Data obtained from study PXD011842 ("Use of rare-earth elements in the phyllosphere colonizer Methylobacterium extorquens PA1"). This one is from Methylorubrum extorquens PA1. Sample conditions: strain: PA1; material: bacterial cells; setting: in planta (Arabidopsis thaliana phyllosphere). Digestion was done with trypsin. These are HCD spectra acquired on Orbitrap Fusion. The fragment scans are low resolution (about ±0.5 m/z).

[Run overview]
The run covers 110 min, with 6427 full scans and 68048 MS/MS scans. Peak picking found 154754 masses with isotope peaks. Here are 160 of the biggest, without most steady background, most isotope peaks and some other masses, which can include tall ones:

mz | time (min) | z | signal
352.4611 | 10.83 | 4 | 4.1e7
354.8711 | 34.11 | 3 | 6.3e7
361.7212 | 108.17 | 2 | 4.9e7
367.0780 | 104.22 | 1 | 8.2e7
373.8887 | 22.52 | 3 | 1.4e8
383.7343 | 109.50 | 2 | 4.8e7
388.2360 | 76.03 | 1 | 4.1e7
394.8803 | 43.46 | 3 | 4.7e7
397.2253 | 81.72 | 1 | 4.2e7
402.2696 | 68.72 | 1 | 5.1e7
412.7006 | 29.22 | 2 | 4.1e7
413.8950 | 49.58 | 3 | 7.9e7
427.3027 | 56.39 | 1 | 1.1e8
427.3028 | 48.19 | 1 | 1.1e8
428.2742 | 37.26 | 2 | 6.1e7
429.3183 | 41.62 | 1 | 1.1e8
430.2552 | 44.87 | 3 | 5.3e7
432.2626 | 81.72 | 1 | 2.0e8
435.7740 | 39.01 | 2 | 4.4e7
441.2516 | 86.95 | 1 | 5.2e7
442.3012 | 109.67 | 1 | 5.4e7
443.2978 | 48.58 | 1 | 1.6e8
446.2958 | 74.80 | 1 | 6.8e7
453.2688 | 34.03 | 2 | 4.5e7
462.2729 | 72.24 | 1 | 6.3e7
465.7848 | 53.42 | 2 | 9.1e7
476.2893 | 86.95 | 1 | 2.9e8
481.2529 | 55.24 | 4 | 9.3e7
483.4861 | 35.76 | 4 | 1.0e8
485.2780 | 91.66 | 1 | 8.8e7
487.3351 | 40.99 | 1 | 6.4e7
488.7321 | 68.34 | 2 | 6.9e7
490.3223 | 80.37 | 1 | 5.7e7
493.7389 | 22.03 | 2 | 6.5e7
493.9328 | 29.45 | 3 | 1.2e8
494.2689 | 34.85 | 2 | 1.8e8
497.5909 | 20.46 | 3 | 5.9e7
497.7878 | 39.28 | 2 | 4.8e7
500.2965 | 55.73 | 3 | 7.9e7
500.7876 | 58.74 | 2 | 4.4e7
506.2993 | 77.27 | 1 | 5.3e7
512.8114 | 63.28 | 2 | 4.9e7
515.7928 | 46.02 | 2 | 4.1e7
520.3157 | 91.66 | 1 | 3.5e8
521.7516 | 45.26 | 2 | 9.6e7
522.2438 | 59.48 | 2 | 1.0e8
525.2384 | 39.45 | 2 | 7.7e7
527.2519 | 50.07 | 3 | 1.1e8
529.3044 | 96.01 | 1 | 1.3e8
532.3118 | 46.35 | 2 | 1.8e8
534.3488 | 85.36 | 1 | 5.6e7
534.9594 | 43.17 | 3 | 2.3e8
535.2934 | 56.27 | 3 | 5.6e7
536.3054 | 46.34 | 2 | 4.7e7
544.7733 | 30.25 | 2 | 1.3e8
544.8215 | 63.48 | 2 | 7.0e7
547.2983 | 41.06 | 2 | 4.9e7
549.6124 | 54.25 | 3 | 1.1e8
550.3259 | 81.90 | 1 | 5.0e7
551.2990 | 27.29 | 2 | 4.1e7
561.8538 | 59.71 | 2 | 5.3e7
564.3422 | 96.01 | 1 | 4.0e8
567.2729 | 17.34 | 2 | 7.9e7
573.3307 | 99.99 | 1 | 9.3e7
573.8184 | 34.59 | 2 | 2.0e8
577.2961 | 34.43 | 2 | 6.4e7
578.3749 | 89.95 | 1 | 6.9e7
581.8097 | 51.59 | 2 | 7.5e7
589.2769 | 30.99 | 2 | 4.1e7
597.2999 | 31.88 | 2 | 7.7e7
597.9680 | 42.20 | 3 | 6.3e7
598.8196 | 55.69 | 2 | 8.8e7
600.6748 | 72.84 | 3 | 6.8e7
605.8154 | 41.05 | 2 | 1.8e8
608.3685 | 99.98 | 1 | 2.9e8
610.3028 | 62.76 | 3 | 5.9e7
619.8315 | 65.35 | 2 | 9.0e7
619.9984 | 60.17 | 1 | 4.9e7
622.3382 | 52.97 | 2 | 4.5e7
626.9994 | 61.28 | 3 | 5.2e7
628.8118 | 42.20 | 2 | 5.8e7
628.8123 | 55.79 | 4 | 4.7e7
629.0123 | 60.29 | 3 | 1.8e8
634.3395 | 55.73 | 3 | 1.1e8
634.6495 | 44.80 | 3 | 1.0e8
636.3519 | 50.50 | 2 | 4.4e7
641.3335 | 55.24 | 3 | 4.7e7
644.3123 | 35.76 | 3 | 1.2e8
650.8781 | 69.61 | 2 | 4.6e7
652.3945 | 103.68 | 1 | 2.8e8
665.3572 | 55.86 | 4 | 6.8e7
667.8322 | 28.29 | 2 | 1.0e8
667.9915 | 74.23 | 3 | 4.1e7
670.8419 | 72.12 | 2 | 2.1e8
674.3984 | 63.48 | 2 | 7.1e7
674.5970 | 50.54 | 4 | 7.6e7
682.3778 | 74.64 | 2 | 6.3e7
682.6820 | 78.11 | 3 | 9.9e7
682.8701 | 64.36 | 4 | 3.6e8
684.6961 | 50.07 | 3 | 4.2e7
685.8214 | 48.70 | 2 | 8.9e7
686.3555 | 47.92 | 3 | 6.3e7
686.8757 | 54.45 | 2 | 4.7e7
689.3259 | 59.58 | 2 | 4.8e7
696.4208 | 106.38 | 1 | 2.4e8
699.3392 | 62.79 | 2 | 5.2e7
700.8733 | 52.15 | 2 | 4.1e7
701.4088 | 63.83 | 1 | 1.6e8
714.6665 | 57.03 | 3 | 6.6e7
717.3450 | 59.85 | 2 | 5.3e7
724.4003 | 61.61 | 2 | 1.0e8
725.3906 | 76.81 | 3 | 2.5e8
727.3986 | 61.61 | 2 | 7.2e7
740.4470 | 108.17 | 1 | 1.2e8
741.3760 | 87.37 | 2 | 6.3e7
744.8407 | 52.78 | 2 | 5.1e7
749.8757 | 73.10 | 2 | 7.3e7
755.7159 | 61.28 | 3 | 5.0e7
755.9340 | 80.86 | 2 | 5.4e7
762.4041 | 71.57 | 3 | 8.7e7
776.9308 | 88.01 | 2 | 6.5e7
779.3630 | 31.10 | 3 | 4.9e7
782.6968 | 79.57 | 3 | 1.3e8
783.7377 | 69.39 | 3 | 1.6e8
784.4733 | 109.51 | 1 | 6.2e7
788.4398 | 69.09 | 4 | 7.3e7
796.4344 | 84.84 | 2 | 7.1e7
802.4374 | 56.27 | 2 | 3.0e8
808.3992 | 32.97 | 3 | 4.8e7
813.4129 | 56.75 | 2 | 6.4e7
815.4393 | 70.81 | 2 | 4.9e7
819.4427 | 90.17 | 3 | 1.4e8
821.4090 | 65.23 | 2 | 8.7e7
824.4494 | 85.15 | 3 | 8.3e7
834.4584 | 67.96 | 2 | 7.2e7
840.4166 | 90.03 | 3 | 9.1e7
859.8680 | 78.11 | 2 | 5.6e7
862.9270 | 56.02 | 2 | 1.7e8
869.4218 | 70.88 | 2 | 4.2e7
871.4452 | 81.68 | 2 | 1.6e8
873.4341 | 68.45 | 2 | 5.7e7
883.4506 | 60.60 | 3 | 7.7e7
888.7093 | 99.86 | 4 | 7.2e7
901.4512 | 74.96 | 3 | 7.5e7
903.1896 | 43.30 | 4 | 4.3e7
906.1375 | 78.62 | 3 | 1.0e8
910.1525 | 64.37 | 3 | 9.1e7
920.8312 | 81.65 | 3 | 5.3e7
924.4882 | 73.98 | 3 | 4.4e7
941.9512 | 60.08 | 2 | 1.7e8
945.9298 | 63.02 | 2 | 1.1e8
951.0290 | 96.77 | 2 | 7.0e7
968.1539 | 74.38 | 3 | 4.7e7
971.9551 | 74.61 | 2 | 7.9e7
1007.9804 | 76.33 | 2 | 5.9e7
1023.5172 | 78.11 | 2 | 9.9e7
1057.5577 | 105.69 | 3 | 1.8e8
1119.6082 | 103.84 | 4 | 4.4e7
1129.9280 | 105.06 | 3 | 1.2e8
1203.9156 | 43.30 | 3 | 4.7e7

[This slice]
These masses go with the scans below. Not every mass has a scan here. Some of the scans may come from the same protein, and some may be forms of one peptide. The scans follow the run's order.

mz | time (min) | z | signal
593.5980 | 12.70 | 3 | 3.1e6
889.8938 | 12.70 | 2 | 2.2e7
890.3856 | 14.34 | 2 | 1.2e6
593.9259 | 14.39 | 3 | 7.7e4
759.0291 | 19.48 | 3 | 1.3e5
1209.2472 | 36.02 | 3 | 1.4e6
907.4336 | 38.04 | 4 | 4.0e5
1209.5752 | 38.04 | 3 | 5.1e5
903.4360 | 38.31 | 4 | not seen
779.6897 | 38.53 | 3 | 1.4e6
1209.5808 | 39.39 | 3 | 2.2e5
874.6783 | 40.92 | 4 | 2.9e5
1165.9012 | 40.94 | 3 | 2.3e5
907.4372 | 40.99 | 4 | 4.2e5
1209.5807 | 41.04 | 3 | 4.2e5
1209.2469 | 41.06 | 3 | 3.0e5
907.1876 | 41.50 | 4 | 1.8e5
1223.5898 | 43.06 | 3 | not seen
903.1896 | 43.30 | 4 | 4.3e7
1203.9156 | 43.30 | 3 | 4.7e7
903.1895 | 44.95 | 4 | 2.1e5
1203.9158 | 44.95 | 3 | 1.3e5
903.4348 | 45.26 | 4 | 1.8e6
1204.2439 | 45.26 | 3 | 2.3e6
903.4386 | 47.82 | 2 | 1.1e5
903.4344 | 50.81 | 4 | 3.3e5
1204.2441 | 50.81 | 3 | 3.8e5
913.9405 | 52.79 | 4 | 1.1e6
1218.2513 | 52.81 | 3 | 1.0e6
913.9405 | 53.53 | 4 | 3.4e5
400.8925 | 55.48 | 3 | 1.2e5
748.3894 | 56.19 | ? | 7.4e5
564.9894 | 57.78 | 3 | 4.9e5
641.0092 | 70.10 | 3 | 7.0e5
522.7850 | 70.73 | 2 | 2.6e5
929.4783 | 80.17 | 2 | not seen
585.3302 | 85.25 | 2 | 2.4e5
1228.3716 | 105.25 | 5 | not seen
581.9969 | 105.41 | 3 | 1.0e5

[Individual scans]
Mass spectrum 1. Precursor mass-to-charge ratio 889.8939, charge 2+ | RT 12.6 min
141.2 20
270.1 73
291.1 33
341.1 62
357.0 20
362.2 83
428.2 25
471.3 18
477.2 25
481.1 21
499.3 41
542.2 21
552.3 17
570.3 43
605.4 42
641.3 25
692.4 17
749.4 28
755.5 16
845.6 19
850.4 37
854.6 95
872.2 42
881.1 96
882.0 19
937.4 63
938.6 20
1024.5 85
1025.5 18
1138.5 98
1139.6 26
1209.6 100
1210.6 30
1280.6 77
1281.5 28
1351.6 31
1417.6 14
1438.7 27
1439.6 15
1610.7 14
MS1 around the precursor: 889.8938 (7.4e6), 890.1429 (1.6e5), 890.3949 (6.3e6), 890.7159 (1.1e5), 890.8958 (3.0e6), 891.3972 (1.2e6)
Likeliest peptide: APGDSAAANSSTGSGADAGSK
Probability correct: 0.99
Peak annotations: a2 141.2, y3 291.1, b4 341.1, y4 362.2, b5 428.2, a6 471.3, y5 477.2, b6-H2O 481.1, b6 499.3, a7 542.2, b7-H2O 552.3, b7 570.3, y7 605.4, b8 641.3, y8 692.4, y9 749.4, b9 755.5, y20-H2O 2+ 845.6, y10 850.4, y20 2+ 854.6, precursor-H2O 2+ 881.1, y11 937.4, y11 isotope 938.6, y12 1024.5, y12 isotope 1025.5, y13 1138.5, y13 isotope 1139.6, y14 1209.6, y14 isotope 1210.6, y15 1280.6, y15 isotope 1281.5, y16 1351.6, b17 1417.6, y17 1438.7, y17 isotope 1439.6, y19 1610.7

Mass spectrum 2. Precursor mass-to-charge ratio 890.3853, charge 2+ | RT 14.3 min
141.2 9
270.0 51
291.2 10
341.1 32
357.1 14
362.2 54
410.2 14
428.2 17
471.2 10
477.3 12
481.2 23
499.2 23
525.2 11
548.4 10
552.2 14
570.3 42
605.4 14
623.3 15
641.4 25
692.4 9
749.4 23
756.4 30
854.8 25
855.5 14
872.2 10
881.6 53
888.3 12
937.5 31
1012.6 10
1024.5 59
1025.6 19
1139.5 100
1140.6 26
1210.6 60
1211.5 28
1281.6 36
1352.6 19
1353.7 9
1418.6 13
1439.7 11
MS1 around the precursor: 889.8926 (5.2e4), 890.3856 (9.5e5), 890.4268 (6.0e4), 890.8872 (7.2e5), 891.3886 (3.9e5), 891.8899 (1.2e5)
Against scan 1, this peptide measures about 0.98 Da heavier. Recurring here: scan 1's y4, y5, y7, y8, y9, y11, y12 and y20 2+.
Likeliest peptide: APGDSAAAN[Deamidated]SSTGSGADAGSK
Probability correct: 0.99
Peak annotations: a2 141.2, y3 291.2, b4 341.1, y4 362.2, b5-H2O 410.2, b5 428.2, y5 477.3, b6-H2O 481.2, b6 499.2, y6 548.4, b7-H2O 552.2, b7 570.3, y7 605.4, b8-H2O 623.3, b8 641.4, y8 692.4, y9 749.4, b9 756.4, y20 2+ 854.8, precursor-H2O 2+ 881.6, y11 937.5, y12 1024.5, y12 isotope 1025.6, y13 1139.5, y13 isotope 1140.6, y14 1210.6, y14 isotope 1211.5, y15 1281.6, y16 1352.6, y16 isotope 1353.7, b17 1418.6, y17 1439.7

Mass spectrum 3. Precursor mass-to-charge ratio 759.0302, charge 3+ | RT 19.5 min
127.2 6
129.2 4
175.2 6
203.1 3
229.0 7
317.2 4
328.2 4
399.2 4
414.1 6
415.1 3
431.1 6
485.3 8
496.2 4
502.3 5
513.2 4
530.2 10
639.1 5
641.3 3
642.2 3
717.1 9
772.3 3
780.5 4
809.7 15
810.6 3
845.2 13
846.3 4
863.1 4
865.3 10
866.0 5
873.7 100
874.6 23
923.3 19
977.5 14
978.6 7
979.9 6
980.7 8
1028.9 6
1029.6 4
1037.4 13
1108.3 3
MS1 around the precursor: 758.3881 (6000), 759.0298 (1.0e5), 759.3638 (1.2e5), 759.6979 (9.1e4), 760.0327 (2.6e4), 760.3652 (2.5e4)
Likeliest peptide: AMNNVGAGQGVGNKPGSDQTSSAK
Probability correct: 0.90
Peak annotations: a2 175.2, b2 203.1, b3 317.2, b4-NH3 414.1, b4 431.1, b5-NH3 513.2, b5 530.2, y13 2+ 639.1, y15 2+ 717.1, y17 2+ 809.7, y18 2+ 845.2, y19 2+ 873.7, y20 2+ 923.3, y10 977.5, y10 isotope 978.6, y21 2+ 979.9, b22 2+ 1029.6, y22 2+ 1037.4

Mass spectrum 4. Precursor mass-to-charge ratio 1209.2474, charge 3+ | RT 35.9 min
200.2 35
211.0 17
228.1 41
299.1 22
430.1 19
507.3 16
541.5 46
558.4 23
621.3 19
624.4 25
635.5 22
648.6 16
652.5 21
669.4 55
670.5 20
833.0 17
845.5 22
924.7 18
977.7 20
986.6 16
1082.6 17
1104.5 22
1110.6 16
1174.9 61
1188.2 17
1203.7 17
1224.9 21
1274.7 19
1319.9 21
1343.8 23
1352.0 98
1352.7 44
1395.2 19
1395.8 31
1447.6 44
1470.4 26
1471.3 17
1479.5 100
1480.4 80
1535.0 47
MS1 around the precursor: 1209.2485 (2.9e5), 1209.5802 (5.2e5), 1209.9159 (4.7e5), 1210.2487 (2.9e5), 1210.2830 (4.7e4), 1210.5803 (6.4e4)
Likeliest peptide: NLAGGQQPASPGTVGAM[Oxidation]NNVGAGQGVGNKPGSDQTSSAK
Probability correct: 0.90
Peak annotations: a2 or y2-H2O 200.2, b2 228.1, b3 299.1, b6 541.5, y6 621.3, b7-NH3 652.5, b7 669.4, b7 isotope 670.5, b10 or y30-H2O 3+ 924.7, y10 977.7, y32 3+ 986.6, y23 2+ 1110.6, y25 2+ 1174.9, precursor-H2O 3+ 1203.7, y27 2+ 1274.7, y29 2+ 1352.0, y30 2+ 1395.2, y32-H2O 2+ 1470.4, y32 2+ 1479.5

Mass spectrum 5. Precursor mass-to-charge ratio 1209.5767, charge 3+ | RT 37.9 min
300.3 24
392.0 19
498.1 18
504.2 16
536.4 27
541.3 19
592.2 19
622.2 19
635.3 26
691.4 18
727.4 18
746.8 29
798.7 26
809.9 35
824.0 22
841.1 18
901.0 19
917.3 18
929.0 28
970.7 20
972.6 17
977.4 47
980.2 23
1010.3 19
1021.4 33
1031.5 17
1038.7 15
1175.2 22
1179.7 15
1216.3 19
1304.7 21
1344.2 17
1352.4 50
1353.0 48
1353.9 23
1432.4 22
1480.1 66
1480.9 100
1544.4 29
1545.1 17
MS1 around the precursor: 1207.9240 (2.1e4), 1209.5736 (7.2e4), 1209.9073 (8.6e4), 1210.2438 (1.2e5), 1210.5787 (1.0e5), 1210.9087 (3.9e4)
Likeliest peptide: NLAGGQQPASPGTVGAM[Oxidation]NNVGAGQGVGN[Deamidated]KPGSDQTSSAK
Probability correct: 0.35
Close rivals: NLAGGQQPASPGTVGAM[Oxidation]N[Deamidated]NVGAGQGVGNKPGSDQTSSAK, 0.20; NLAGGQQPASPGTVGAM[Oxidation]NNVGAGQ[Deamidated]GVGNKPGSDQTSSAK, 0.15; NLAGGQQPASPGTVGAM[Oxidation]NN[Deamidated]VGAGQGVGNKPGSDQTSSAK, 0.15
Too few site-determining ions to place the modification firmly.
Peak annotations (top candidate): y4 392.0, b6 541.3, y17 2+ 809.9, y10 977.4, b11 1021.4, y25 2+ 1175.2, b13 1179.7, y29 2+ 1352.4, y32 2+ 1480.1

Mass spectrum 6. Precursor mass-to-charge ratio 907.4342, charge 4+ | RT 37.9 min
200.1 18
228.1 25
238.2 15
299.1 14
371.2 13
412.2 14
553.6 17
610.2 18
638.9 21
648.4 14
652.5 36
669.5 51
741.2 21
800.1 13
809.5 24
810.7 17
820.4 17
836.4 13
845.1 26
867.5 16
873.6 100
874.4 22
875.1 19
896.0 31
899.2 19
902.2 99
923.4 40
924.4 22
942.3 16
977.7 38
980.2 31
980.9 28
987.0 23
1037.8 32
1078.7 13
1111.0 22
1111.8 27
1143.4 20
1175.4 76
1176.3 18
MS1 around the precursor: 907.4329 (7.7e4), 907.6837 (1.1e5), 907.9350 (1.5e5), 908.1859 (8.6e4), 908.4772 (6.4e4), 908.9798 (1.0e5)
Likeliest peptide: NLAGGQQPASPGTVGAM[Oxidation]N[Deamidated]NVGAGQGVGNKPGSDQTSSAK
Probability correct: 0.40
Close rivals: NLAGGQQPASPGTVGAM[Oxidation]NN[Deamidated]VGAGQGVGNKPGSDQTSSAK, 0.35; NLAGGQQPASPGTVGAM[Oxidation]NNVGAGQGVGN[Deamidated]KPGSDQTSSAK, 0.05
Too few site-determining ions to place the modification firmly.
Peak annotations (top candidate): a2 or y2-H2O 200.1, b2 228.1, b3 299.1, y8 2+ 412.2, y11 2+ 553.6, y13 2+ 638.9, b7-NH3 652.5, b7 669.5, y23 3+ 741.2, y17 2+ or a9 809.5, b9-NH3 820.4, y19 2+ 873.6, y29 3+ 902.2, y20 2+ 923.4, y10 977.7, y21 2+ 980.2, y32 3+ 987.0, y22 2+ 1037.8, b12 1078.7, y23 2+ 1111.0, y25 2+ 1175.4

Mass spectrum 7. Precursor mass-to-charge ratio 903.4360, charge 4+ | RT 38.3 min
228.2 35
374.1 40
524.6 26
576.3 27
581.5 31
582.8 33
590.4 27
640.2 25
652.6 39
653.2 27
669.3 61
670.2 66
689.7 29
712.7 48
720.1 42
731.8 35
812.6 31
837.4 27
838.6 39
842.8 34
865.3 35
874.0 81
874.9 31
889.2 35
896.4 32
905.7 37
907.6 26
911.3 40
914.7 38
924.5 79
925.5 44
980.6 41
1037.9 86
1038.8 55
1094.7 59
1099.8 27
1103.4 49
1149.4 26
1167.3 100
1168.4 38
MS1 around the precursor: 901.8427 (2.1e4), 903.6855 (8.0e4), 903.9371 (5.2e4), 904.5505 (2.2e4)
Likeliest peptide: NLAGGQQPASPGTVGAMNNVGAGQGVGN[Deamidated]KPGSDQTSSAK
Probability correct: 0.35
Close rivals: NLAGGQQPASPGTVGAMNNVGAGQGVGNKPGSDQ[Deamidated]TSSAK, 0.10; NLAGGQQPASPGTVGAMNNVGAGQ[Deamidated]GVGNKPGSDQTSSAK, 0.10
Too few site-determining ions to place the modification firmly.
Peak annotations (top candidate): b2 228.2, b13 2+ 590.4, b14 2+ 640.2, b7 669.3, b9 837.4, y19 2+ 874.0, b10-NH3 907.6, b10 924.5, b10 isotope 925.5, y21 2+ 980.6, y22 2+ 1037.9, y23 2+ 1103.4, y25 2+ 1167.3

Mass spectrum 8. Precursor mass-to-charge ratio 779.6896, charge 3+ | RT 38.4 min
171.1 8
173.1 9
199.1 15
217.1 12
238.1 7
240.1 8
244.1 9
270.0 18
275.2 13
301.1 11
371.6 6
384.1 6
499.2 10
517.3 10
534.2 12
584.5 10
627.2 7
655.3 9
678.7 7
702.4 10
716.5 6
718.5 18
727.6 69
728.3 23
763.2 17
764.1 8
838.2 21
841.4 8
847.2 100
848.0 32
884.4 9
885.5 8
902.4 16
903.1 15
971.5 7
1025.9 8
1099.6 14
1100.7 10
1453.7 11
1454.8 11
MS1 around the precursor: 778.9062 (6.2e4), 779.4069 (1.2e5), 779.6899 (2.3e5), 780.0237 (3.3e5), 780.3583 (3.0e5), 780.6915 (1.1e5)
Likeliest peptide: N[Deamidated]TAGGDQPAAPGTVGAMNAAGHDQK
Probability correct: 0.99
Peak annotations: b2-H2O 199.1, b2 217.1, y2 275.2, b8 2+ 371.6, b6-H2O 499.2, b6 517.3, y5 584.5, b7-H2O 627.2, y6 655.3, y15-H2O 2+ 718.5, y15 2+ 727.6, y16 2+ 763.2, y18-H2O 2+ 838.2, y18 2+ 847.2, b10 884.4, y9 971.5, y22 2+ 1025.9, y11 1099.6, y11 isotope 1100.7, y15 1453.7, y15 isotope 1454.8

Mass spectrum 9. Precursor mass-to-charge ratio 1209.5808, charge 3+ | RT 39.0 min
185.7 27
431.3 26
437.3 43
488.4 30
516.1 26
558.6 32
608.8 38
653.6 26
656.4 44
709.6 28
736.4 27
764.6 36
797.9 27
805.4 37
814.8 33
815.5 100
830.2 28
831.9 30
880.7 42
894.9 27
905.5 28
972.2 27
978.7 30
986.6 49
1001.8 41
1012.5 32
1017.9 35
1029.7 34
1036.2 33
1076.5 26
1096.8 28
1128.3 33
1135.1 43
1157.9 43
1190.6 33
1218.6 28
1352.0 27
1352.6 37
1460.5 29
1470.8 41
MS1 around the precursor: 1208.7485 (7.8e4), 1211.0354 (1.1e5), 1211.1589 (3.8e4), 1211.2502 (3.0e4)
Likeliest peptide: unassigned

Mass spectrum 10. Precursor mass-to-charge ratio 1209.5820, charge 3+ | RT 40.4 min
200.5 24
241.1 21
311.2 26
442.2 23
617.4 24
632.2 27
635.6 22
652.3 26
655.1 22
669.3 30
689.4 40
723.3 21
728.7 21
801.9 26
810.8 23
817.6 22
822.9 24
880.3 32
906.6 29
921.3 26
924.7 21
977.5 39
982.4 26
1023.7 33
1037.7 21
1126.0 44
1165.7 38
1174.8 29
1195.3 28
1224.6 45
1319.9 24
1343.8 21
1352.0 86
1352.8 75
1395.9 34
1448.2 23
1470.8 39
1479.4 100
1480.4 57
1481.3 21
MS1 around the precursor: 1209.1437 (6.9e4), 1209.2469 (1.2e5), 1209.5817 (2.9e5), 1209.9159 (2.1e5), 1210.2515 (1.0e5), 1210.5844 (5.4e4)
Likeliest peptide: NLAGGQQPASPGTVGAM[Oxidation]NNVGAGQGVGNKPGSDQTSSAK with an M+1 precursor
Probability correct: 0.35
Close rivals: NLAGGQQPASPGTVGAM[Oxidation]NN[Deamidated]VGAGQGVGNKPGSDQTSSAK, 0.05; NLAGGQQPASPGTVGAM[Oxidation]N[Deamidated]NVGAGQGVGNKPGSDQTSSAK, 0.05; NLAGGQQPASPGTVGAM[Oxidation]NNVGAGQGVGN[Deamidated]KPGSDQTSSAK, 0.05
Peak annotations (top candidate): y6 2+ 311.2, b7-NH3 652.3, b7 669.3, y9 880.3, y10 977.5, b25 2+ 1126.0, y25 2+ 1174.8, b27-H2O 2+ 1195.3, y29 2+ 1352.0, y32 2+ 1479.4

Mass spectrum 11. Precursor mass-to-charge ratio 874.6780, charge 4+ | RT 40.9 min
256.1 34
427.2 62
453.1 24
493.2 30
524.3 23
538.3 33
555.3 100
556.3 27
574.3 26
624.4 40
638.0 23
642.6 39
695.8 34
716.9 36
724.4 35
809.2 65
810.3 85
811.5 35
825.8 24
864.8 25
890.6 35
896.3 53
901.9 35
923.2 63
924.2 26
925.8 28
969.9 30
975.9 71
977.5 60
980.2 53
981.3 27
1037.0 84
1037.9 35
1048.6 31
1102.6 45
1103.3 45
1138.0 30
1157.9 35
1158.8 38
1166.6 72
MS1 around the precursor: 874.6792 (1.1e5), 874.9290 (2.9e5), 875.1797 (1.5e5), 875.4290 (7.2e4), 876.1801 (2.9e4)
Relative to scan 3, this peptide measures about 1220.61 Da heavier. The peaks in common include scan 3's y10, y15 2+, y20 2+, y21 2+ and y22 2+.
Likeliest peptide: LAGGQQPASPGTVGAMNNVGAGQGVGNKPGSDQTSSAK
Probability correct: 0.90
Peak annotations: b5 427.2, y5 493.2, b6 555.3, b6 isotope 556.3, y15 2+ 716.9, b9 810.3, y19-H2O 2+ or y19-NH3 2+ 864.8, y29 3+ 896.3, y20 2+ 923.2, y10 977.5, y21 2+ 980.2, y22 2+ 1037.0, y23 2+ 1102.6, y24 2+ 1138.0, y25 2+ 1166.6

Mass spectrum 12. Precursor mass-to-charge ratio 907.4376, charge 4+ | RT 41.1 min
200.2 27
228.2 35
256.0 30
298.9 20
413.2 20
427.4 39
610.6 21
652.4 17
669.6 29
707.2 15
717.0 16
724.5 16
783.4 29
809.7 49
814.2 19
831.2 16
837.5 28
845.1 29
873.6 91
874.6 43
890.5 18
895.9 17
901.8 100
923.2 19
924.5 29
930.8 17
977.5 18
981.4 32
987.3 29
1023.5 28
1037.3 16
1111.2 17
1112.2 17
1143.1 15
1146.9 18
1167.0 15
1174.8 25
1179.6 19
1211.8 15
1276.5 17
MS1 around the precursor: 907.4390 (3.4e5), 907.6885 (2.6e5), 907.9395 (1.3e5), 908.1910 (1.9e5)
Likeliest peptide: NLAGGQQPASPGTVGAM[Oxidation]NNVGAGQGVGNKPGSDQTSSAK with an M+1 precursor
Probability correct: 0.85
Peak annotations: a2 or y2-H2O 200.2, b2 228.2, b5 413.2, y12 2+ 610.6, b7-NH3 652.4, y15 2+ 717.0, y17 2+ 809.7, b9 837.5, y18 2+ 845.1, y19 2+ 873.6, y29 3+ 901.8, y20 2+ 923.2, b10 924.5, y30 3+ 930.8, y10 977.5, y22 2+ 1037.3, y25 2+ 1174.8, b13 1179.6, y13 1276.5

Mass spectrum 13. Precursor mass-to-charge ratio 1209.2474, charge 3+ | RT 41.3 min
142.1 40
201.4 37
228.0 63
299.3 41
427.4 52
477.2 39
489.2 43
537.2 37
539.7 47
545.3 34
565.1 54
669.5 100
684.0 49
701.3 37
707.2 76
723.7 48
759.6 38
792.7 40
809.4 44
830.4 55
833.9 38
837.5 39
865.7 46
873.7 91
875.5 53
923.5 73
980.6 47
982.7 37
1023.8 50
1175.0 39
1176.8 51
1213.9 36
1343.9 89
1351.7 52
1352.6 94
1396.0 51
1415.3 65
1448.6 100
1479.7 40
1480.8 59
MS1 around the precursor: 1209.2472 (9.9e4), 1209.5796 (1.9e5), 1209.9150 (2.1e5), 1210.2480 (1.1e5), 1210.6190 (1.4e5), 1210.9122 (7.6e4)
The same precursor as scan 4, but 5 min later. The peaks in common include that scan's b2, b3, y25 2+, y29 2+ and y32 2+.
Likeliest peptide: NLAGGQQPASPGTVGAM[Oxidation]NNVGAGQGVGNKPGSDQTSSAK
Probability correct: 0.60
Peak annotations: b2 228.0, b3 299.3, y10 2+ 489.2, y17 2+ or a9 809.4, b9 837.5, y19 2+ 873.7, y25 2+ 1175.0, y29 2+ 1351.7, y32 2+ 1479.7

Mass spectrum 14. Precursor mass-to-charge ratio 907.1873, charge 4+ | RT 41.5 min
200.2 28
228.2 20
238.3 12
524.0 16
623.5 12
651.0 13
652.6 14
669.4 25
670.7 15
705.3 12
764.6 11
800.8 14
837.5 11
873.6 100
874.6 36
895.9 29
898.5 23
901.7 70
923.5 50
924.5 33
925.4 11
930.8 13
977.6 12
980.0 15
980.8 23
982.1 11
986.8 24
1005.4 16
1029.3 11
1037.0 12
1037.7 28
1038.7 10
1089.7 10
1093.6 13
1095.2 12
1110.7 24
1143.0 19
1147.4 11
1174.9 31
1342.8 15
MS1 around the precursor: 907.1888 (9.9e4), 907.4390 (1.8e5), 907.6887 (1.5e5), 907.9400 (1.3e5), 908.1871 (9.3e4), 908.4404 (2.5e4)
The same neutral mass as scan 4, at another charge, but 6 min later. Shared peaks include that scan's b2, b7, y10, y23 2+, y25 2+ and y32 3+.
Likeliest peptide: NLAGGQQPASPGTVGAM[Oxidation]NNVGAGQGVGNKPGSDQTSSAK
Probability correct: 0.90
Peak annotations: a2 or y2-H2O 200.2, b2 228.2, b7 669.4, y24 3+ 764.6, b9 837.5, y19 2+ 873.6, y29 3+ 901.7, y30 3+ 930.8, y10 977.6, y21 2+ 980.0, y32 3+ 986.8, b22 2+ 1005.4, y33 3+ 1029.3, y22 2+ 1037.0, y23 2+ 1110.7, y25 2+ 1174.9, y29-H2O 2+ 1342.8

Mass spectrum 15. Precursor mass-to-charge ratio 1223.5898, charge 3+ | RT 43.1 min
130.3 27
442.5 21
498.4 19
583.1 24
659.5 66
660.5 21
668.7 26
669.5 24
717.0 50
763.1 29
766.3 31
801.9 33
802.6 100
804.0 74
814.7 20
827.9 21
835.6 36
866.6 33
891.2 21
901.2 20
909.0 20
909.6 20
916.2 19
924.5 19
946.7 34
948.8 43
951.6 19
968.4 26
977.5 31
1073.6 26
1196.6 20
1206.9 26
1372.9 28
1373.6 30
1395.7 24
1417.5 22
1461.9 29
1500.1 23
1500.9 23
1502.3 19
Likeliest peptide: unidentified

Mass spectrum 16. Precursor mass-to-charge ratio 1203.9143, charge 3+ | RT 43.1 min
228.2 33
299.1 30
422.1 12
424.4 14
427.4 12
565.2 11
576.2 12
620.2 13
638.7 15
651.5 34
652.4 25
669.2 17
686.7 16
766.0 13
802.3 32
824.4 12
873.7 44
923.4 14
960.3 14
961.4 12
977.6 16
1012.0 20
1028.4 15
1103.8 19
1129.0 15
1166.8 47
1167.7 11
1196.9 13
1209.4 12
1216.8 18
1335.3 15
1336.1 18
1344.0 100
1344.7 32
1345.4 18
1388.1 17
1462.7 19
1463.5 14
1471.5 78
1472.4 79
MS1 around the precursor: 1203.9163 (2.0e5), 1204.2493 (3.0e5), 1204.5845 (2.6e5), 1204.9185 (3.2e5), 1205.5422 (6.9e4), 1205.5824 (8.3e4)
Relative to scan 14, this peptide measures about 16.00 Da lighter. The peaks in common include that scan's b2, b7, y10 and y19 2+. Moved by the same mass, divided by the ion's charge: that scan's y25 2+ to 1166.8.
Likeliest peptide: NLAGGQQPASPGTVGAMNNVGAGQGVGNKPGSDQTSSAK
Probability correct: 0.90
Peak annotations: b2 228.2, b3 299.1, b7 669.2, y19 2+ 873.7, y20 2+ 923.4, y10-NH3 960.3, y10 977.6, y22-NH3 2+ or y22-H2O 2+ 1028.4, y25 2+ 1166.8, y29 2+ 1344.0, y32-NH3 2+ or y32-H2O 2+ 1462.7, y32 2+ 1471.5

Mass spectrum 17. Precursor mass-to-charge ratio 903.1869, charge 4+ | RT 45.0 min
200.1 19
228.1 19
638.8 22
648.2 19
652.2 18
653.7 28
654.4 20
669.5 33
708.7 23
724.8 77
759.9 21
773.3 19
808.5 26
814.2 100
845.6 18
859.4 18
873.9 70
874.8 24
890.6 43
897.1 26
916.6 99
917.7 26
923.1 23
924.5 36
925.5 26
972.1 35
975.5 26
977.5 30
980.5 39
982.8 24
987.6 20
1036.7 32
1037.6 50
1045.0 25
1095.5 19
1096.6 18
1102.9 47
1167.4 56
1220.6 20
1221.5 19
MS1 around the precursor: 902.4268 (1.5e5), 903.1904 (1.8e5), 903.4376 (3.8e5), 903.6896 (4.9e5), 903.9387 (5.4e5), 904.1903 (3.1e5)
The same neutral mass as scan 16, in a different charge state, but 2 min later. Shared peaks include scan 16's b2, b7, y10, y19 2+ and y20 2+.
Likeliest peptide: NLAGGQQPASPGTVGAMNNVGAGQGVGNKPGSDQTSSAK
Probability correct: 0.90
Peak annotations: a2 or y2-H2O 200.1, b2 228.1, y13 2+ 638.8, b7-NH3 652.2, b7 669.5, y19 2+ 873.9, y20 2+ 923.1, b10 924.5, b10 isotope 925.5, y10 977.5, y23 2+ 1102.9

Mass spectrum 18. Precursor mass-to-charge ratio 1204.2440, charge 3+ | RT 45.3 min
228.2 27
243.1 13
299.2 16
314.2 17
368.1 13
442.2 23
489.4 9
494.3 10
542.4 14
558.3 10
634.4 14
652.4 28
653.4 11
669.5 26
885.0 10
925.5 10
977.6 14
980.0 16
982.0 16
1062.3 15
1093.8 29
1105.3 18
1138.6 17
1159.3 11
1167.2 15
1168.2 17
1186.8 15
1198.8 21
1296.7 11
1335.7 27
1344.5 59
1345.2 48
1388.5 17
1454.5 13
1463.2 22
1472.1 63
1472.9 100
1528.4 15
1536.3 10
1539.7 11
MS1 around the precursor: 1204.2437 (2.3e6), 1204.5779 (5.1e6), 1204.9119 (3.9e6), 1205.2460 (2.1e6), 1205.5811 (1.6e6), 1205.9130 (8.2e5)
Likeliest peptide: NLAGGQQPASPGTVGAMN[Deamidated]NVGAGQGVGNKPGSDQTSSAK
Probability correct: 0.35
Close rivals: NLAGGQQPASPGTVGAMNNVGAGQGVGN[Deamidated]KPGSDQTSSAK, 0.10; NLAGGQQPASPGTVGAMNN[Deamidated]VGAGQGVGNKPGSDQTSSAK, 0.10
Too few site-determining ions to place the modification firmly.
Peak annotations (top candidate): b2 228.2, b3 299.2, y10 2+ 489.4, b7-NH3 652.4, b7-NH3 isotope 653.4, b7 669.5, y30 3+ 925.5, y10 977.6, y21 2+ 980.0, y24 2+ 1138.6, b26-H2O 2+ 1159.3, y25 2+ 1167.2, b26 2+ 1168.2, b15 1335.7, y29 2+ 1344.5, y32 2+ 1472.1

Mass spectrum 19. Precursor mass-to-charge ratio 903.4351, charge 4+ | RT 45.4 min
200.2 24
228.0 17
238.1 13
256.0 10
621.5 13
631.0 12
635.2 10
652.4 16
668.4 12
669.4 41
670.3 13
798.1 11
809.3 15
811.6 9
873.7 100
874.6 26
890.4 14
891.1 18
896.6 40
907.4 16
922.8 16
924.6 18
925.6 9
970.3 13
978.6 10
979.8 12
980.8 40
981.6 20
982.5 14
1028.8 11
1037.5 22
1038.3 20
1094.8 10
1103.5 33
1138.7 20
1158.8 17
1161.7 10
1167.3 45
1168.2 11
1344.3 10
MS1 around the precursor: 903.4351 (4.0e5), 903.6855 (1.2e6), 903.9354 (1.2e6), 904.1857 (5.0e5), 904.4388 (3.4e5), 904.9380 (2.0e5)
Compared with scan 16, this peptide measures about 0.99 Da heavier. The peaks in common include that scan's b2, b7, y19 2+ and y29 2+.
Likeliest peptide: NLAGGQQPASPGTVGAMN[Deamidated]NVGAGQGVGNKPGSDQTSSAK
Probability correct: 0.50
Close rivals: NLAGGQQPASPGTVGAMNN[Deamidated]VGAGQGVGNKPGSDQTSSAK, 0.35
Too few site-determining ions to place the modification firmly.
Peak annotations (top candidate): a2 or y2-H2O 200.2, b2 228.0, y6 621.5, b7-NH3 652.4, b7 669.4, b7 isotope 670.3, y26 3+ 811.6, y19 2+ 873.7, y29 3+ 896.6, b10-NH3 907.4, b10 924.6, b10 isotope 925.6, y22 2+ 1037.5, y23 2+ 1103.5, y24 2+ 1138.7, b13-H2O 1161.7, y25 2+ 1167.3, y29 2+ 1344.3

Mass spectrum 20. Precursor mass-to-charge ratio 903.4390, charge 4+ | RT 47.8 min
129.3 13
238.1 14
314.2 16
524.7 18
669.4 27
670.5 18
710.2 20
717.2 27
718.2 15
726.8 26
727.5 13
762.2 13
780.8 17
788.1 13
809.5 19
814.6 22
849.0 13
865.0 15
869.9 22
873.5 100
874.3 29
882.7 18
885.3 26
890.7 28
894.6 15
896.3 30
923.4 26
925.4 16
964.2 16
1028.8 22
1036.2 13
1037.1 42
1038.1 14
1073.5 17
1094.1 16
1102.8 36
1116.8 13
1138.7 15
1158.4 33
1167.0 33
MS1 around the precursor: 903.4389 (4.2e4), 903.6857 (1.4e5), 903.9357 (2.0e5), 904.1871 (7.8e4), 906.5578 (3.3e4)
Likeliest peptide: NLAGGQQPASPGTVGAMNNVGAGQGVGNKPGSDQTSSAK with an M+1 precursor
Probability correct: 0.80
Peak annotations: b7 669.4, y15 2+ 717.2, y16 2+ 780.8, y17 2+ or a9 809.5, y19 2+ 873.5, y29 3+ 896.3, y20 2+ 923.4, y30 3+ 925.4, y22 2+ 1037.1, y23 2+ 1102.8, b26-H2O 2+ or y25-NH3 2+ 1158.4, y25 2+ 1167.0

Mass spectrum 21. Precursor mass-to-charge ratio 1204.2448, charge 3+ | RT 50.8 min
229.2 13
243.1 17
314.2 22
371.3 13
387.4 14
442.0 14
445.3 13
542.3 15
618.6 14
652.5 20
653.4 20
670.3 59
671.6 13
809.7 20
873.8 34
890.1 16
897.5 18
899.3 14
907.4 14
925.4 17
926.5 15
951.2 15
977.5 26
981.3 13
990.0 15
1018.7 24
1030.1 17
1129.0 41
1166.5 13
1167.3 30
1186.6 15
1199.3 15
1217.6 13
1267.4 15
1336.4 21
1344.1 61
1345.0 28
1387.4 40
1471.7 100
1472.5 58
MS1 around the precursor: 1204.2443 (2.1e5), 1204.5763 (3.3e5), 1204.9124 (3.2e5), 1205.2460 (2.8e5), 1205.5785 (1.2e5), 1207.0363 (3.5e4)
Relative to scan 16, this peptide measures about 0.99 Da heavier. The peaks in common include that scan's y10, y19 2+, y25 2+ and y29 2+.
Likeliest peptide: N[Deamidated]LAGGQQPASPGTVGAMNNVGAGQGVGNKPGSDQTSSAK
Probability correct: 0.85
Peak annotations: b2 229.2, b6 542.3, b7-NH3 653.4, b7 670.3, y17 2+ 809.7, y19 2+ 873.8, b10-H2O 907.4, b10 925.4, y10 977.5, y32 3+ 981.3, y25 2+ 1166.5, y29 2+ 1344.1, y30 2+ 1387.4

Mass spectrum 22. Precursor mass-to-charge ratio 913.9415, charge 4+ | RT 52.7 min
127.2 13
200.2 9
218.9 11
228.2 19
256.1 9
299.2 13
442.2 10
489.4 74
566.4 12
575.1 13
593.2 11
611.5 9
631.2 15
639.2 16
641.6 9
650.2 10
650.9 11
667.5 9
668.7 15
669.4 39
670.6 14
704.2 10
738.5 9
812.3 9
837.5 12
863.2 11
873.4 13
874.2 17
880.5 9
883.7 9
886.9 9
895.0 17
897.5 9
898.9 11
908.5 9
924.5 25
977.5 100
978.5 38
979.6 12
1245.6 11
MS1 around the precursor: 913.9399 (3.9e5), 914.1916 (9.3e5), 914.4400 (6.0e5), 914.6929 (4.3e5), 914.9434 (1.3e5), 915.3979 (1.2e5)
Likeliest peptide: NLAGGQQPASPGTVGAMNNVGAGQGVGNK[Carbamyl]PGSDQTSSAK
Probability correct: 0.30
Peak annotations: a2 or y2-H2O 200.2, b2 228.2, b3 299.2, y10 2+ 489.4, y11 2+ 575.1, b7 669.4, b7 isotope 670.6, b16 2+ 704.2, y15 2+ or a8 738.5, b9 837.5, y9 880.5, b19 2+ 883.7, y19 2+ 895.0, b10 924.5, y10 977.5, y10 isotope 978.5, y12-NH3 1245.6

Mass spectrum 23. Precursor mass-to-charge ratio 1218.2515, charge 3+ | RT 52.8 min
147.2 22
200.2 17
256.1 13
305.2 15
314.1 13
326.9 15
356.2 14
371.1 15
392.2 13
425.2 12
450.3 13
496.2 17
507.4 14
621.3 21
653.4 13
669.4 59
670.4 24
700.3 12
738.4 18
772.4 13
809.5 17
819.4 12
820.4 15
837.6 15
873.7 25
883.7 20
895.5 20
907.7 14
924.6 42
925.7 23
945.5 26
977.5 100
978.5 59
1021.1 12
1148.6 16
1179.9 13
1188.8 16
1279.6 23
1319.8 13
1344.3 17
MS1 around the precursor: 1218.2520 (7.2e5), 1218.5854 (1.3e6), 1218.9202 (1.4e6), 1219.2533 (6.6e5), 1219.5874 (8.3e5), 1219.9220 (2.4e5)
Likeliest peptide: NLAGGQQPASPGTVGAMNNVGAGQGVGNK[Carbamyl]PGSDQTSSAK
Probability correct: 0.40
Peak annotations: y1 147.2, a2 or y2-H2O 200.2, y3 305.2, b4 356.2, y4 392.2, y6 621.3, b7 669.4, b7 isotope 670.4, a8 or y15 2+ 738.4, a9 809.5, b9-H2O 819.4, b9-NH3 820.4, b9 837.6, b19 2+ 883.7, b10 924.6, b10 isotope 925.7, y10 977.5, y10 isotope 978.5, y11 1148.6, y13 1319.8

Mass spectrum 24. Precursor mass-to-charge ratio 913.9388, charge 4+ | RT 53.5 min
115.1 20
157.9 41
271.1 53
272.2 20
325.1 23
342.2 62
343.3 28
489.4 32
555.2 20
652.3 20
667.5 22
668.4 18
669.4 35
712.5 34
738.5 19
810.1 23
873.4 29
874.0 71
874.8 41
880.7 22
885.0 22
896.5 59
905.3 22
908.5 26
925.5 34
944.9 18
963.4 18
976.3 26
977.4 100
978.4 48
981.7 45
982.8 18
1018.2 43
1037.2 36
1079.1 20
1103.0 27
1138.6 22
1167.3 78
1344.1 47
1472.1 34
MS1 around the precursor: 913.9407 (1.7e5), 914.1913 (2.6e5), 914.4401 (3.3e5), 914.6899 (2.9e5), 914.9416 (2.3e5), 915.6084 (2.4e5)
Likeliest peptide: [Carbamyl]-NLAGGQQPASPGTVGAMNNVGAGQGVGNKPGSDQTSSAK
Probability correct: 0.40
Peak annotations: b1 157.9, b2 271.1, b3-NH3 325.1, b3 342.2, y10 2+ 489.4, b7 712.5, y19 2+ 873.4, b19 2+ 905.3, y30 3+ 925.5, y10 977.4, y10 isotope 978.4, y22 2+ 1037.2, y23 2+ 1103.0, y29 2+ 1344.1

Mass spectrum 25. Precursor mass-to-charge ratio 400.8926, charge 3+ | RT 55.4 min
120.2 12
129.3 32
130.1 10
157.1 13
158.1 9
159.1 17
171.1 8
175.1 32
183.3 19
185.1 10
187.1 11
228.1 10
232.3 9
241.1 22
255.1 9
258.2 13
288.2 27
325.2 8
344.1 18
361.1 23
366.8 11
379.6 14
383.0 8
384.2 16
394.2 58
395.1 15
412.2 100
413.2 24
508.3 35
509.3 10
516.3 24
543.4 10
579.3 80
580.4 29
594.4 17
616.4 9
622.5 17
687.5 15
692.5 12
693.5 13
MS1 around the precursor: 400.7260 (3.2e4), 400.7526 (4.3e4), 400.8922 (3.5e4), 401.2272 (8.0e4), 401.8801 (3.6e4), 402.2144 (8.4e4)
Likeliest peptide: RAPSPLAFWR
Probability correct: 0.99
Peak annotations: immonium F 120.2, a1 129.3, y1-H2O 157.1, immonium W 159.1, y1 175.1, b2 228.1, b3 325.2, y2 361.1, b4-H2O 394.2, b4-H2O isotope 395.1, b4 412.2, b4 isotope 413.2, y3 508.3, y4 579.3, y4 isotope 580.4, b6 622.5, y5 692.5, b7 693.5

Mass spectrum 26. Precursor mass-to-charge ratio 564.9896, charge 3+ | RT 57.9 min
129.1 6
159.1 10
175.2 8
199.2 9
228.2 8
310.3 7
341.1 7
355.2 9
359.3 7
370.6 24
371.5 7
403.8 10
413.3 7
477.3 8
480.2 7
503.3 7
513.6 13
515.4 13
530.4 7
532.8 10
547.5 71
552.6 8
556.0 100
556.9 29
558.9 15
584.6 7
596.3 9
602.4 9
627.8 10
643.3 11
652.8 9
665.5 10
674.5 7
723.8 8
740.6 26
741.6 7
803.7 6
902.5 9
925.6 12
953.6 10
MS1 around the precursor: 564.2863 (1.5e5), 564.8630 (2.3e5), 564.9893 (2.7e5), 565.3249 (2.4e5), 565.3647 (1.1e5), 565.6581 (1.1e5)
Likeliest peptide: LQDRVPPFPQGVALR
Probability correct: 0.99
Peak annotations: y1 175.2, b6 2+ 355.2, y3 359.3, b7 2+ 403.8, b8 2+ 477.3, y5 515.4, y6 643.3, y7 740.6, y7 isotope 741.6, b8 953.6

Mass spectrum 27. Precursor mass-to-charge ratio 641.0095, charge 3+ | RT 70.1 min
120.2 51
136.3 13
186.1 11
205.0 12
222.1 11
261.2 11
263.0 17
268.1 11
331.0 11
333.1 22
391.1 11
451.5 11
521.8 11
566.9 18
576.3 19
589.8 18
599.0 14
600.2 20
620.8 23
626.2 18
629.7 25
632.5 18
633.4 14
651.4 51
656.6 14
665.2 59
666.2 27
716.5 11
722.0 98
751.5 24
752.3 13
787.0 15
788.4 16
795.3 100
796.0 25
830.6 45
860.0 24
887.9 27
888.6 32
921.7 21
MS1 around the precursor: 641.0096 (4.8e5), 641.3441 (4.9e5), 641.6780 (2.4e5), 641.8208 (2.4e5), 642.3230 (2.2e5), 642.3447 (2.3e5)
Likeliest peptide: FGQFLATRPDIVGMAAAR
Probability correct: 0.90
Peak annotations: immonium F 120.2, b2 205.0, b3 333.1, y6 576.3, y12 2+ 629.7, y13 2+ 665.2, y8 788.4, y15 2+ 795.3, y17 2+ 887.9

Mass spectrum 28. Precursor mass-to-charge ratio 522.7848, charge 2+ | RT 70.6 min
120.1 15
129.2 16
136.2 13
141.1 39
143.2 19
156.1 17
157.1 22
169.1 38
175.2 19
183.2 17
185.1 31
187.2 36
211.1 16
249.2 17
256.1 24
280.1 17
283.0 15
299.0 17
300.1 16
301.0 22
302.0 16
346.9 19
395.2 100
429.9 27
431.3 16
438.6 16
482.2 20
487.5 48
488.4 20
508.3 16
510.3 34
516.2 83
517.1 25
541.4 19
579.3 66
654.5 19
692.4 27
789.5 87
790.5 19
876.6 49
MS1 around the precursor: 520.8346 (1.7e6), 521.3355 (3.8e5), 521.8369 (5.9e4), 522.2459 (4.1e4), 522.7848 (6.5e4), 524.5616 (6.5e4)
Compared with scan 25, the neutral mass is about 156.10 Da lighter. Recurring here: scan 25's y1, y3, y4 and y5. Shifted by that mass: that scan's b3 to 169.1 (b2 here), b4 to 256.1 (b3 here).
Likeliest peptide: APSPLAFWR
Probability correct: 0.99
Peak annotations: immonium F 120.1, a2 141.1, y1-H2O 157.1, b2 169.1, y1 175.2, b3 256.1, y5 2+ 346.9, y6 2+ 395.2, y7-H2O 2+ 429.9, y8 2+ 487.5, y3 508.3, y4 579.3, y5 692.4, y6 789.5, y6 isotope 790.5, y7 876.6

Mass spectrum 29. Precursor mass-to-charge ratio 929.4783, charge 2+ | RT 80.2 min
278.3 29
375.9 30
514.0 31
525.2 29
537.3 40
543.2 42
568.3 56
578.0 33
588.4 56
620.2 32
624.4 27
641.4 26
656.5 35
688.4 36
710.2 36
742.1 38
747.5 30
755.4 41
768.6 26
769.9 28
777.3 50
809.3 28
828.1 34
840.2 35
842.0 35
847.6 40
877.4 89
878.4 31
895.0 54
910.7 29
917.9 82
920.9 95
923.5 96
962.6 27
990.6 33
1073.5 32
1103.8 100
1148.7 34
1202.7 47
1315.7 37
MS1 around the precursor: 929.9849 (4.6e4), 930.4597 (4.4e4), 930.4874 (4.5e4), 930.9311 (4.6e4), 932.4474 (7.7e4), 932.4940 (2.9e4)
Likeliest peptide: TPSGEAIVILPEAEFER
Probability correct: 0.90
Peak annotations: b6-H2O 525.2, b6 543.2, b7 656.5, b8 755.4, y7 877.4, y7 isotope 878.4, precursor-H2O 2+ 920.9, y8 990.6, y9 1103.8, y10 1202.7, y11 1315.7

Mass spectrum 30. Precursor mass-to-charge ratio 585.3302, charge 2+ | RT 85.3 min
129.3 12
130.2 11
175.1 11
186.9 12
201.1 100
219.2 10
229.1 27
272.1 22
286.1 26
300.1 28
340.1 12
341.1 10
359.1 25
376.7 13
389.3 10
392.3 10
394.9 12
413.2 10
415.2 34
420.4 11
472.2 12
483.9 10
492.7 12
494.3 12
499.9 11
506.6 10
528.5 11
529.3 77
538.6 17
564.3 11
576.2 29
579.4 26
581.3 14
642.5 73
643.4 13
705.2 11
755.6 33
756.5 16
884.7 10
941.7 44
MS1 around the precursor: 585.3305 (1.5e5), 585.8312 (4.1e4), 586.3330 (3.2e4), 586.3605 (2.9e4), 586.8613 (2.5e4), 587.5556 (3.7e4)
Likeliest peptide: DIGEILGLSPR
Probability correct: 0.99
Peak annotations: y1 175.1, a2 201.1, b2 229.1, y2 272.1, b3 286.1, y3 359.1, b4 415.2, y4 472.2, y5 529.3, precursor-H2O 2+ 576.2, y6 642.5, y6 isotope 643.4, y7 755.6, y7 isotope 756.5, y8 884.7, y9 941.7

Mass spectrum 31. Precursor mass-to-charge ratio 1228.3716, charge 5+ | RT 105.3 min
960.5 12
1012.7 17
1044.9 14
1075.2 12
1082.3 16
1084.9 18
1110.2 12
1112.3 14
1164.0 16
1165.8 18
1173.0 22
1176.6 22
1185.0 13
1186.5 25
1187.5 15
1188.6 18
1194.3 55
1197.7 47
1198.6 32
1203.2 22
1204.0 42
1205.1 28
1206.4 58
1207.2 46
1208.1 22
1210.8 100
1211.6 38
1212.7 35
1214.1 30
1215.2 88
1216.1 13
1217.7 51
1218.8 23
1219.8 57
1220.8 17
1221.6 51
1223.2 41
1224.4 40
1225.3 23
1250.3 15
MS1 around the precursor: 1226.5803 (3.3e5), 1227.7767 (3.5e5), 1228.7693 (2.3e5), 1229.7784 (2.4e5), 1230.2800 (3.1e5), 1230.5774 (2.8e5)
Likeliest peptide: not identified

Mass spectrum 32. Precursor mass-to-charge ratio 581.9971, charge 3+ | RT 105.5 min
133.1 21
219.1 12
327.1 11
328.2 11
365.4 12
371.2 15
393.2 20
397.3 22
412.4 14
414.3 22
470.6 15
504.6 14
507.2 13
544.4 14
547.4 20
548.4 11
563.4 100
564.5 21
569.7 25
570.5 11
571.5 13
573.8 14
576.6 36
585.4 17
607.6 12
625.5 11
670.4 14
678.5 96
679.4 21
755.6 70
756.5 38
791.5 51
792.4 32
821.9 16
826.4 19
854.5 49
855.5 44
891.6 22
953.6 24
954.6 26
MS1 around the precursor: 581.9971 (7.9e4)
Likeliest peptide: DRAELLGVVLDGLFAR
Probability correct: 0.90
Peak annotations: y3 393.2, y5 563.4, y5 isotope 564.5, y11-H2O 2+ 571.5, b5 585.4, y6 678.5, y6 isotope 679.4, b7 755.6, b7 isotope 756.5, y7 791.5, y7 isotope 792.4, b8 854.5, b9 953.6

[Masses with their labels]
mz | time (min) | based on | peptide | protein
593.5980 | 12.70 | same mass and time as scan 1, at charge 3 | APGDSAAANSSTGSGADAGSK | Exopolysaccharide production protein YjbE (A0A1S1P7Y3)
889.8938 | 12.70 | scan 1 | APGDSAAANSSTGSGADAGSK | Exopolysaccharide production protein YjbE (A0A1S1P7Y3)
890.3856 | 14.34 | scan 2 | APGDSAAAN[Deamidated]SSTGSGADAGSK | Exopolysaccharide production protein YjbE (A0A1S1P7Y3)
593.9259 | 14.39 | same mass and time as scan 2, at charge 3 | APGDSAAAN[Deamidated]SSTGSGADAGSK | Exopolysaccharide production protein YjbE (A0A1S1P7Y3)
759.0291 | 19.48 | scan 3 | AMNNVGAGQGVGNKPGSDQTSSAK | Exopolysaccharide production protein YjbE (A0A1S1P7Y3)
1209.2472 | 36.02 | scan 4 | NLAGGQQPASPGTVGAM[Oxidation]NNVGAGQGVGNKPGSDQTSSAK | Exopolysaccharide production protein YjbE (A0A1S1P7Y3)
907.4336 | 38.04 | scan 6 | NLAGGQQPASPGTVGAM[Oxidation]N[Deamidated]NVGAGQGVGNKPGSDQTSSAK (only a guess) | Exopolysaccharide production protein YjbE (A0A1S1P7Y3), if the peptide is right
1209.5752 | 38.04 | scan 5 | NLAGGQQPASPGTVGAM[Oxidation]NNVGAGQGVGN[Deamidated]KPGSDQTSSAK (site uncertain) | Exopolysaccharide production protein YjbE (A0A1S1P7Y3)
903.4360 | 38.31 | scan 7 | NLAGGQQPASPGTVGAMNNVGAGQGVGN[Deamidated]KPGSDQTSSAK (only a guess) | Exopolysaccharide production protein YjbE (A0A1S1P7Y3), if the peptide is right
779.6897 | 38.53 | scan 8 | N[Deamidated]TAGGDQPAAPGTVGAMNAAGHDQK | Exopolysaccharide production protein YjbE (A0A1S1P7Y3)
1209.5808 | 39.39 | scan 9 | no label | -
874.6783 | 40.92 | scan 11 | LAGGQQPASPGTVGAMNNVGAGQGVGNKPGSDQTSSAK | Exopolysaccharide production protein YjbE (A0A1S1P7Y3)
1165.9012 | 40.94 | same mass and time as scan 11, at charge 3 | LAGGQQPASPGTVGAMNNVGAGQGVGNKPGSDQTSSAK | Exopolysaccharide production protein YjbE (A0A1S1P7Y3)
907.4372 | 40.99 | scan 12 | NLAGGQQPASPGTVGAM[Oxidation]NNVGAGQGVGNKPGSDQTSSAK with an M+1 precursor | Exopolysaccharide production protein YjbE (A0A1S1P7Y3)
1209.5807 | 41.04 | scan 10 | NLAGGQQPASPGTVGAM[Oxidation]NNVGAGQGVGNKPGSDQTSSAK with an M+1 precursor (only a guess) | Exopolysaccharide production protein YjbE (A0A1S1P7Y3), if the peptide is right
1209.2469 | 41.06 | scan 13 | NLAGGQQPASPGTVGAM[Oxidation]NNVGAGQGVGNKPGSDQTSSAK (uncertain) | Exopolysaccharide production protein YjbE (A0A1S1P7Y3), if the peptide is right
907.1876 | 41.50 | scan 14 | NLAGGQQPASPGTVGAM[Oxidation]NNVGAGQGVGNKPGSDQTSSAK | Exopolysaccharide production protein YjbE (A0A1S1P7Y3)
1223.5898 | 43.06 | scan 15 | no label | -
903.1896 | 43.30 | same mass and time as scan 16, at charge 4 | NLAGGQQPASPGTVGAMNNVGAGQGVGNKPGSDQTSSAK | Exopolysaccharide production protein YjbE (A0A1S1P7Y3)
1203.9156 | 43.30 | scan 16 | NLAGGQQPASPGTVGAMNNVGAGQGVGNKPGSDQTSSAK | Exopolysaccharide production protein YjbE (A0A1S1P7Y3)
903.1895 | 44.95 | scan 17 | NLAGGQQPASPGTVGAMNNVGAGQGVGNKPGSDQTSSAK | Exopolysaccharide production protein YjbE (A0A1S1P7Y3)
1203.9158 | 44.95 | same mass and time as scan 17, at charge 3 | NLAGGQQPASPGTVGAMNNVGAGQGVGNKPGSDQTSSAK | Exopolysaccharide production protein YjbE (A0A1S1P7Y3)
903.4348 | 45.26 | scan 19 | NLAGGQQPASPGTVGAMN[Deamidated]NVGAGQGVGNKPGSDQTSSAK (site uncertain) | Exopolysaccharide production protein YjbE (A0A1S1P7Y3)
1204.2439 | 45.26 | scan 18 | NLAGGQQPASPGTVGAMN[Deamidated]NVGAGQGVGNKPGSDQTSSAK (only a guess) | Exopolysaccharide production protein YjbE (A0A1S1P7Y3), if the peptide is right
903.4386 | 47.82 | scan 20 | NLAGGQQPASPGTVGAMNNVGAGQGVGNKPGSDQTSSAK with an M+1 precursor (uncertain) | Exopolysaccharide production protein YjbE (A0A1S1P7Y3), if the peptide is right
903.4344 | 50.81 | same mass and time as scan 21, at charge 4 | N[Deamidated]LAGGQQPASPGTVGAMNNVGAGQGVGNKPGSDQTSSAK | Exopolysaccharide production protein YjbE (A0A1S1P7Y3)
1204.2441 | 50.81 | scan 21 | N[Deamidated]LAGGQQPASPGTVGAMNNVGAGQGVGNKPGSDQTSSAK | Exopolysaccharide production protein YjbE (A0A1S1P7Y3)
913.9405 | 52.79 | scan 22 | NLAGGQQPASPGTVGAMNNVGAGQGVGNK[Carbamyl]PGSDQTSSAK (only a guess) | Exopolysaccharide production protein YjbE (A0A1S1P7Y3), if the peptide is right
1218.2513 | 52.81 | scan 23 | NLAGGQQPASPGTVGAMNNVGAGQGVGNK[Carbamyl]PGSDQTSSAK (only a guess) | Exopolysaccharide production protein YjbE (A0A1S1P7Y3), if the peptide is right
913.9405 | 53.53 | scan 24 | [Carbamyl]-NLAGGQQPASPGTVGAMNNVGAGQGVGNKPGSDQTSSAK (only a guess) | Exopolysaccharide production protein YjbE (A0A1S1P7Y3), if the peptide is right
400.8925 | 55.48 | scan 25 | RAPSPLAFWR | Transcriptional regulator (A0A1S1P502)
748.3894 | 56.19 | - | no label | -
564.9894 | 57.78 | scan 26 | LQDRVPPFPQGVALR | ubiB
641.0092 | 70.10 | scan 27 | FGQFLATRPDIVGMAAAR | ubiB
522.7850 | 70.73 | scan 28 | APSPLAFWR | Transcriptional regulator (A0A1S1P502)
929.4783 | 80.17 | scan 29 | TPSGEAIVILPEAEFER | Transcriptional regulator (A0A1S1P502)
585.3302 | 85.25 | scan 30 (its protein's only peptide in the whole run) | DIGEILGLSPR | Response regulator (A0AAX3WAL0) (rests on one peptide)
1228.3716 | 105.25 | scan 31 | no label | -
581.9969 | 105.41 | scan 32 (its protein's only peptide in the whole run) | DRAELLGVVLDGLFAR | Putative glycosyl transferase (A0A2N9ATL1) (rests on one peptide)

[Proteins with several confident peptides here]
- Scans 1, 2, 3, 4, 5, 8, 11, 12, 14, 16, 17, 19 and 21: 5 peptides of Exopolysaccharide production protein YjbE (BK022_15175, A0A1S1P7Y3, Methylorubrum extorquens). These scans cover residues 34-118 of its 128 residues. Scans 6, 7, 10, 13, 18, 20, 22, 23 and 24 may belong here too.
- Scans 25, 28 and 29: 3 peptides of Transcriptional regulator (BK022_17330, A0A1S1P502, Methylorubrum extorquens). These scans cover residues 8-24 and 63-72 of its 129 residues.
- Scans 26 and 27: 2 peptides of Ubiquinone biosynthesis protein, putative 2-polyprenylphenol 6-hydroxylase (ubiB, A0A2N9ALX5, Methylorubrum extorquens). These scans cover residues 75-92 and 97-111 of its 521 residues.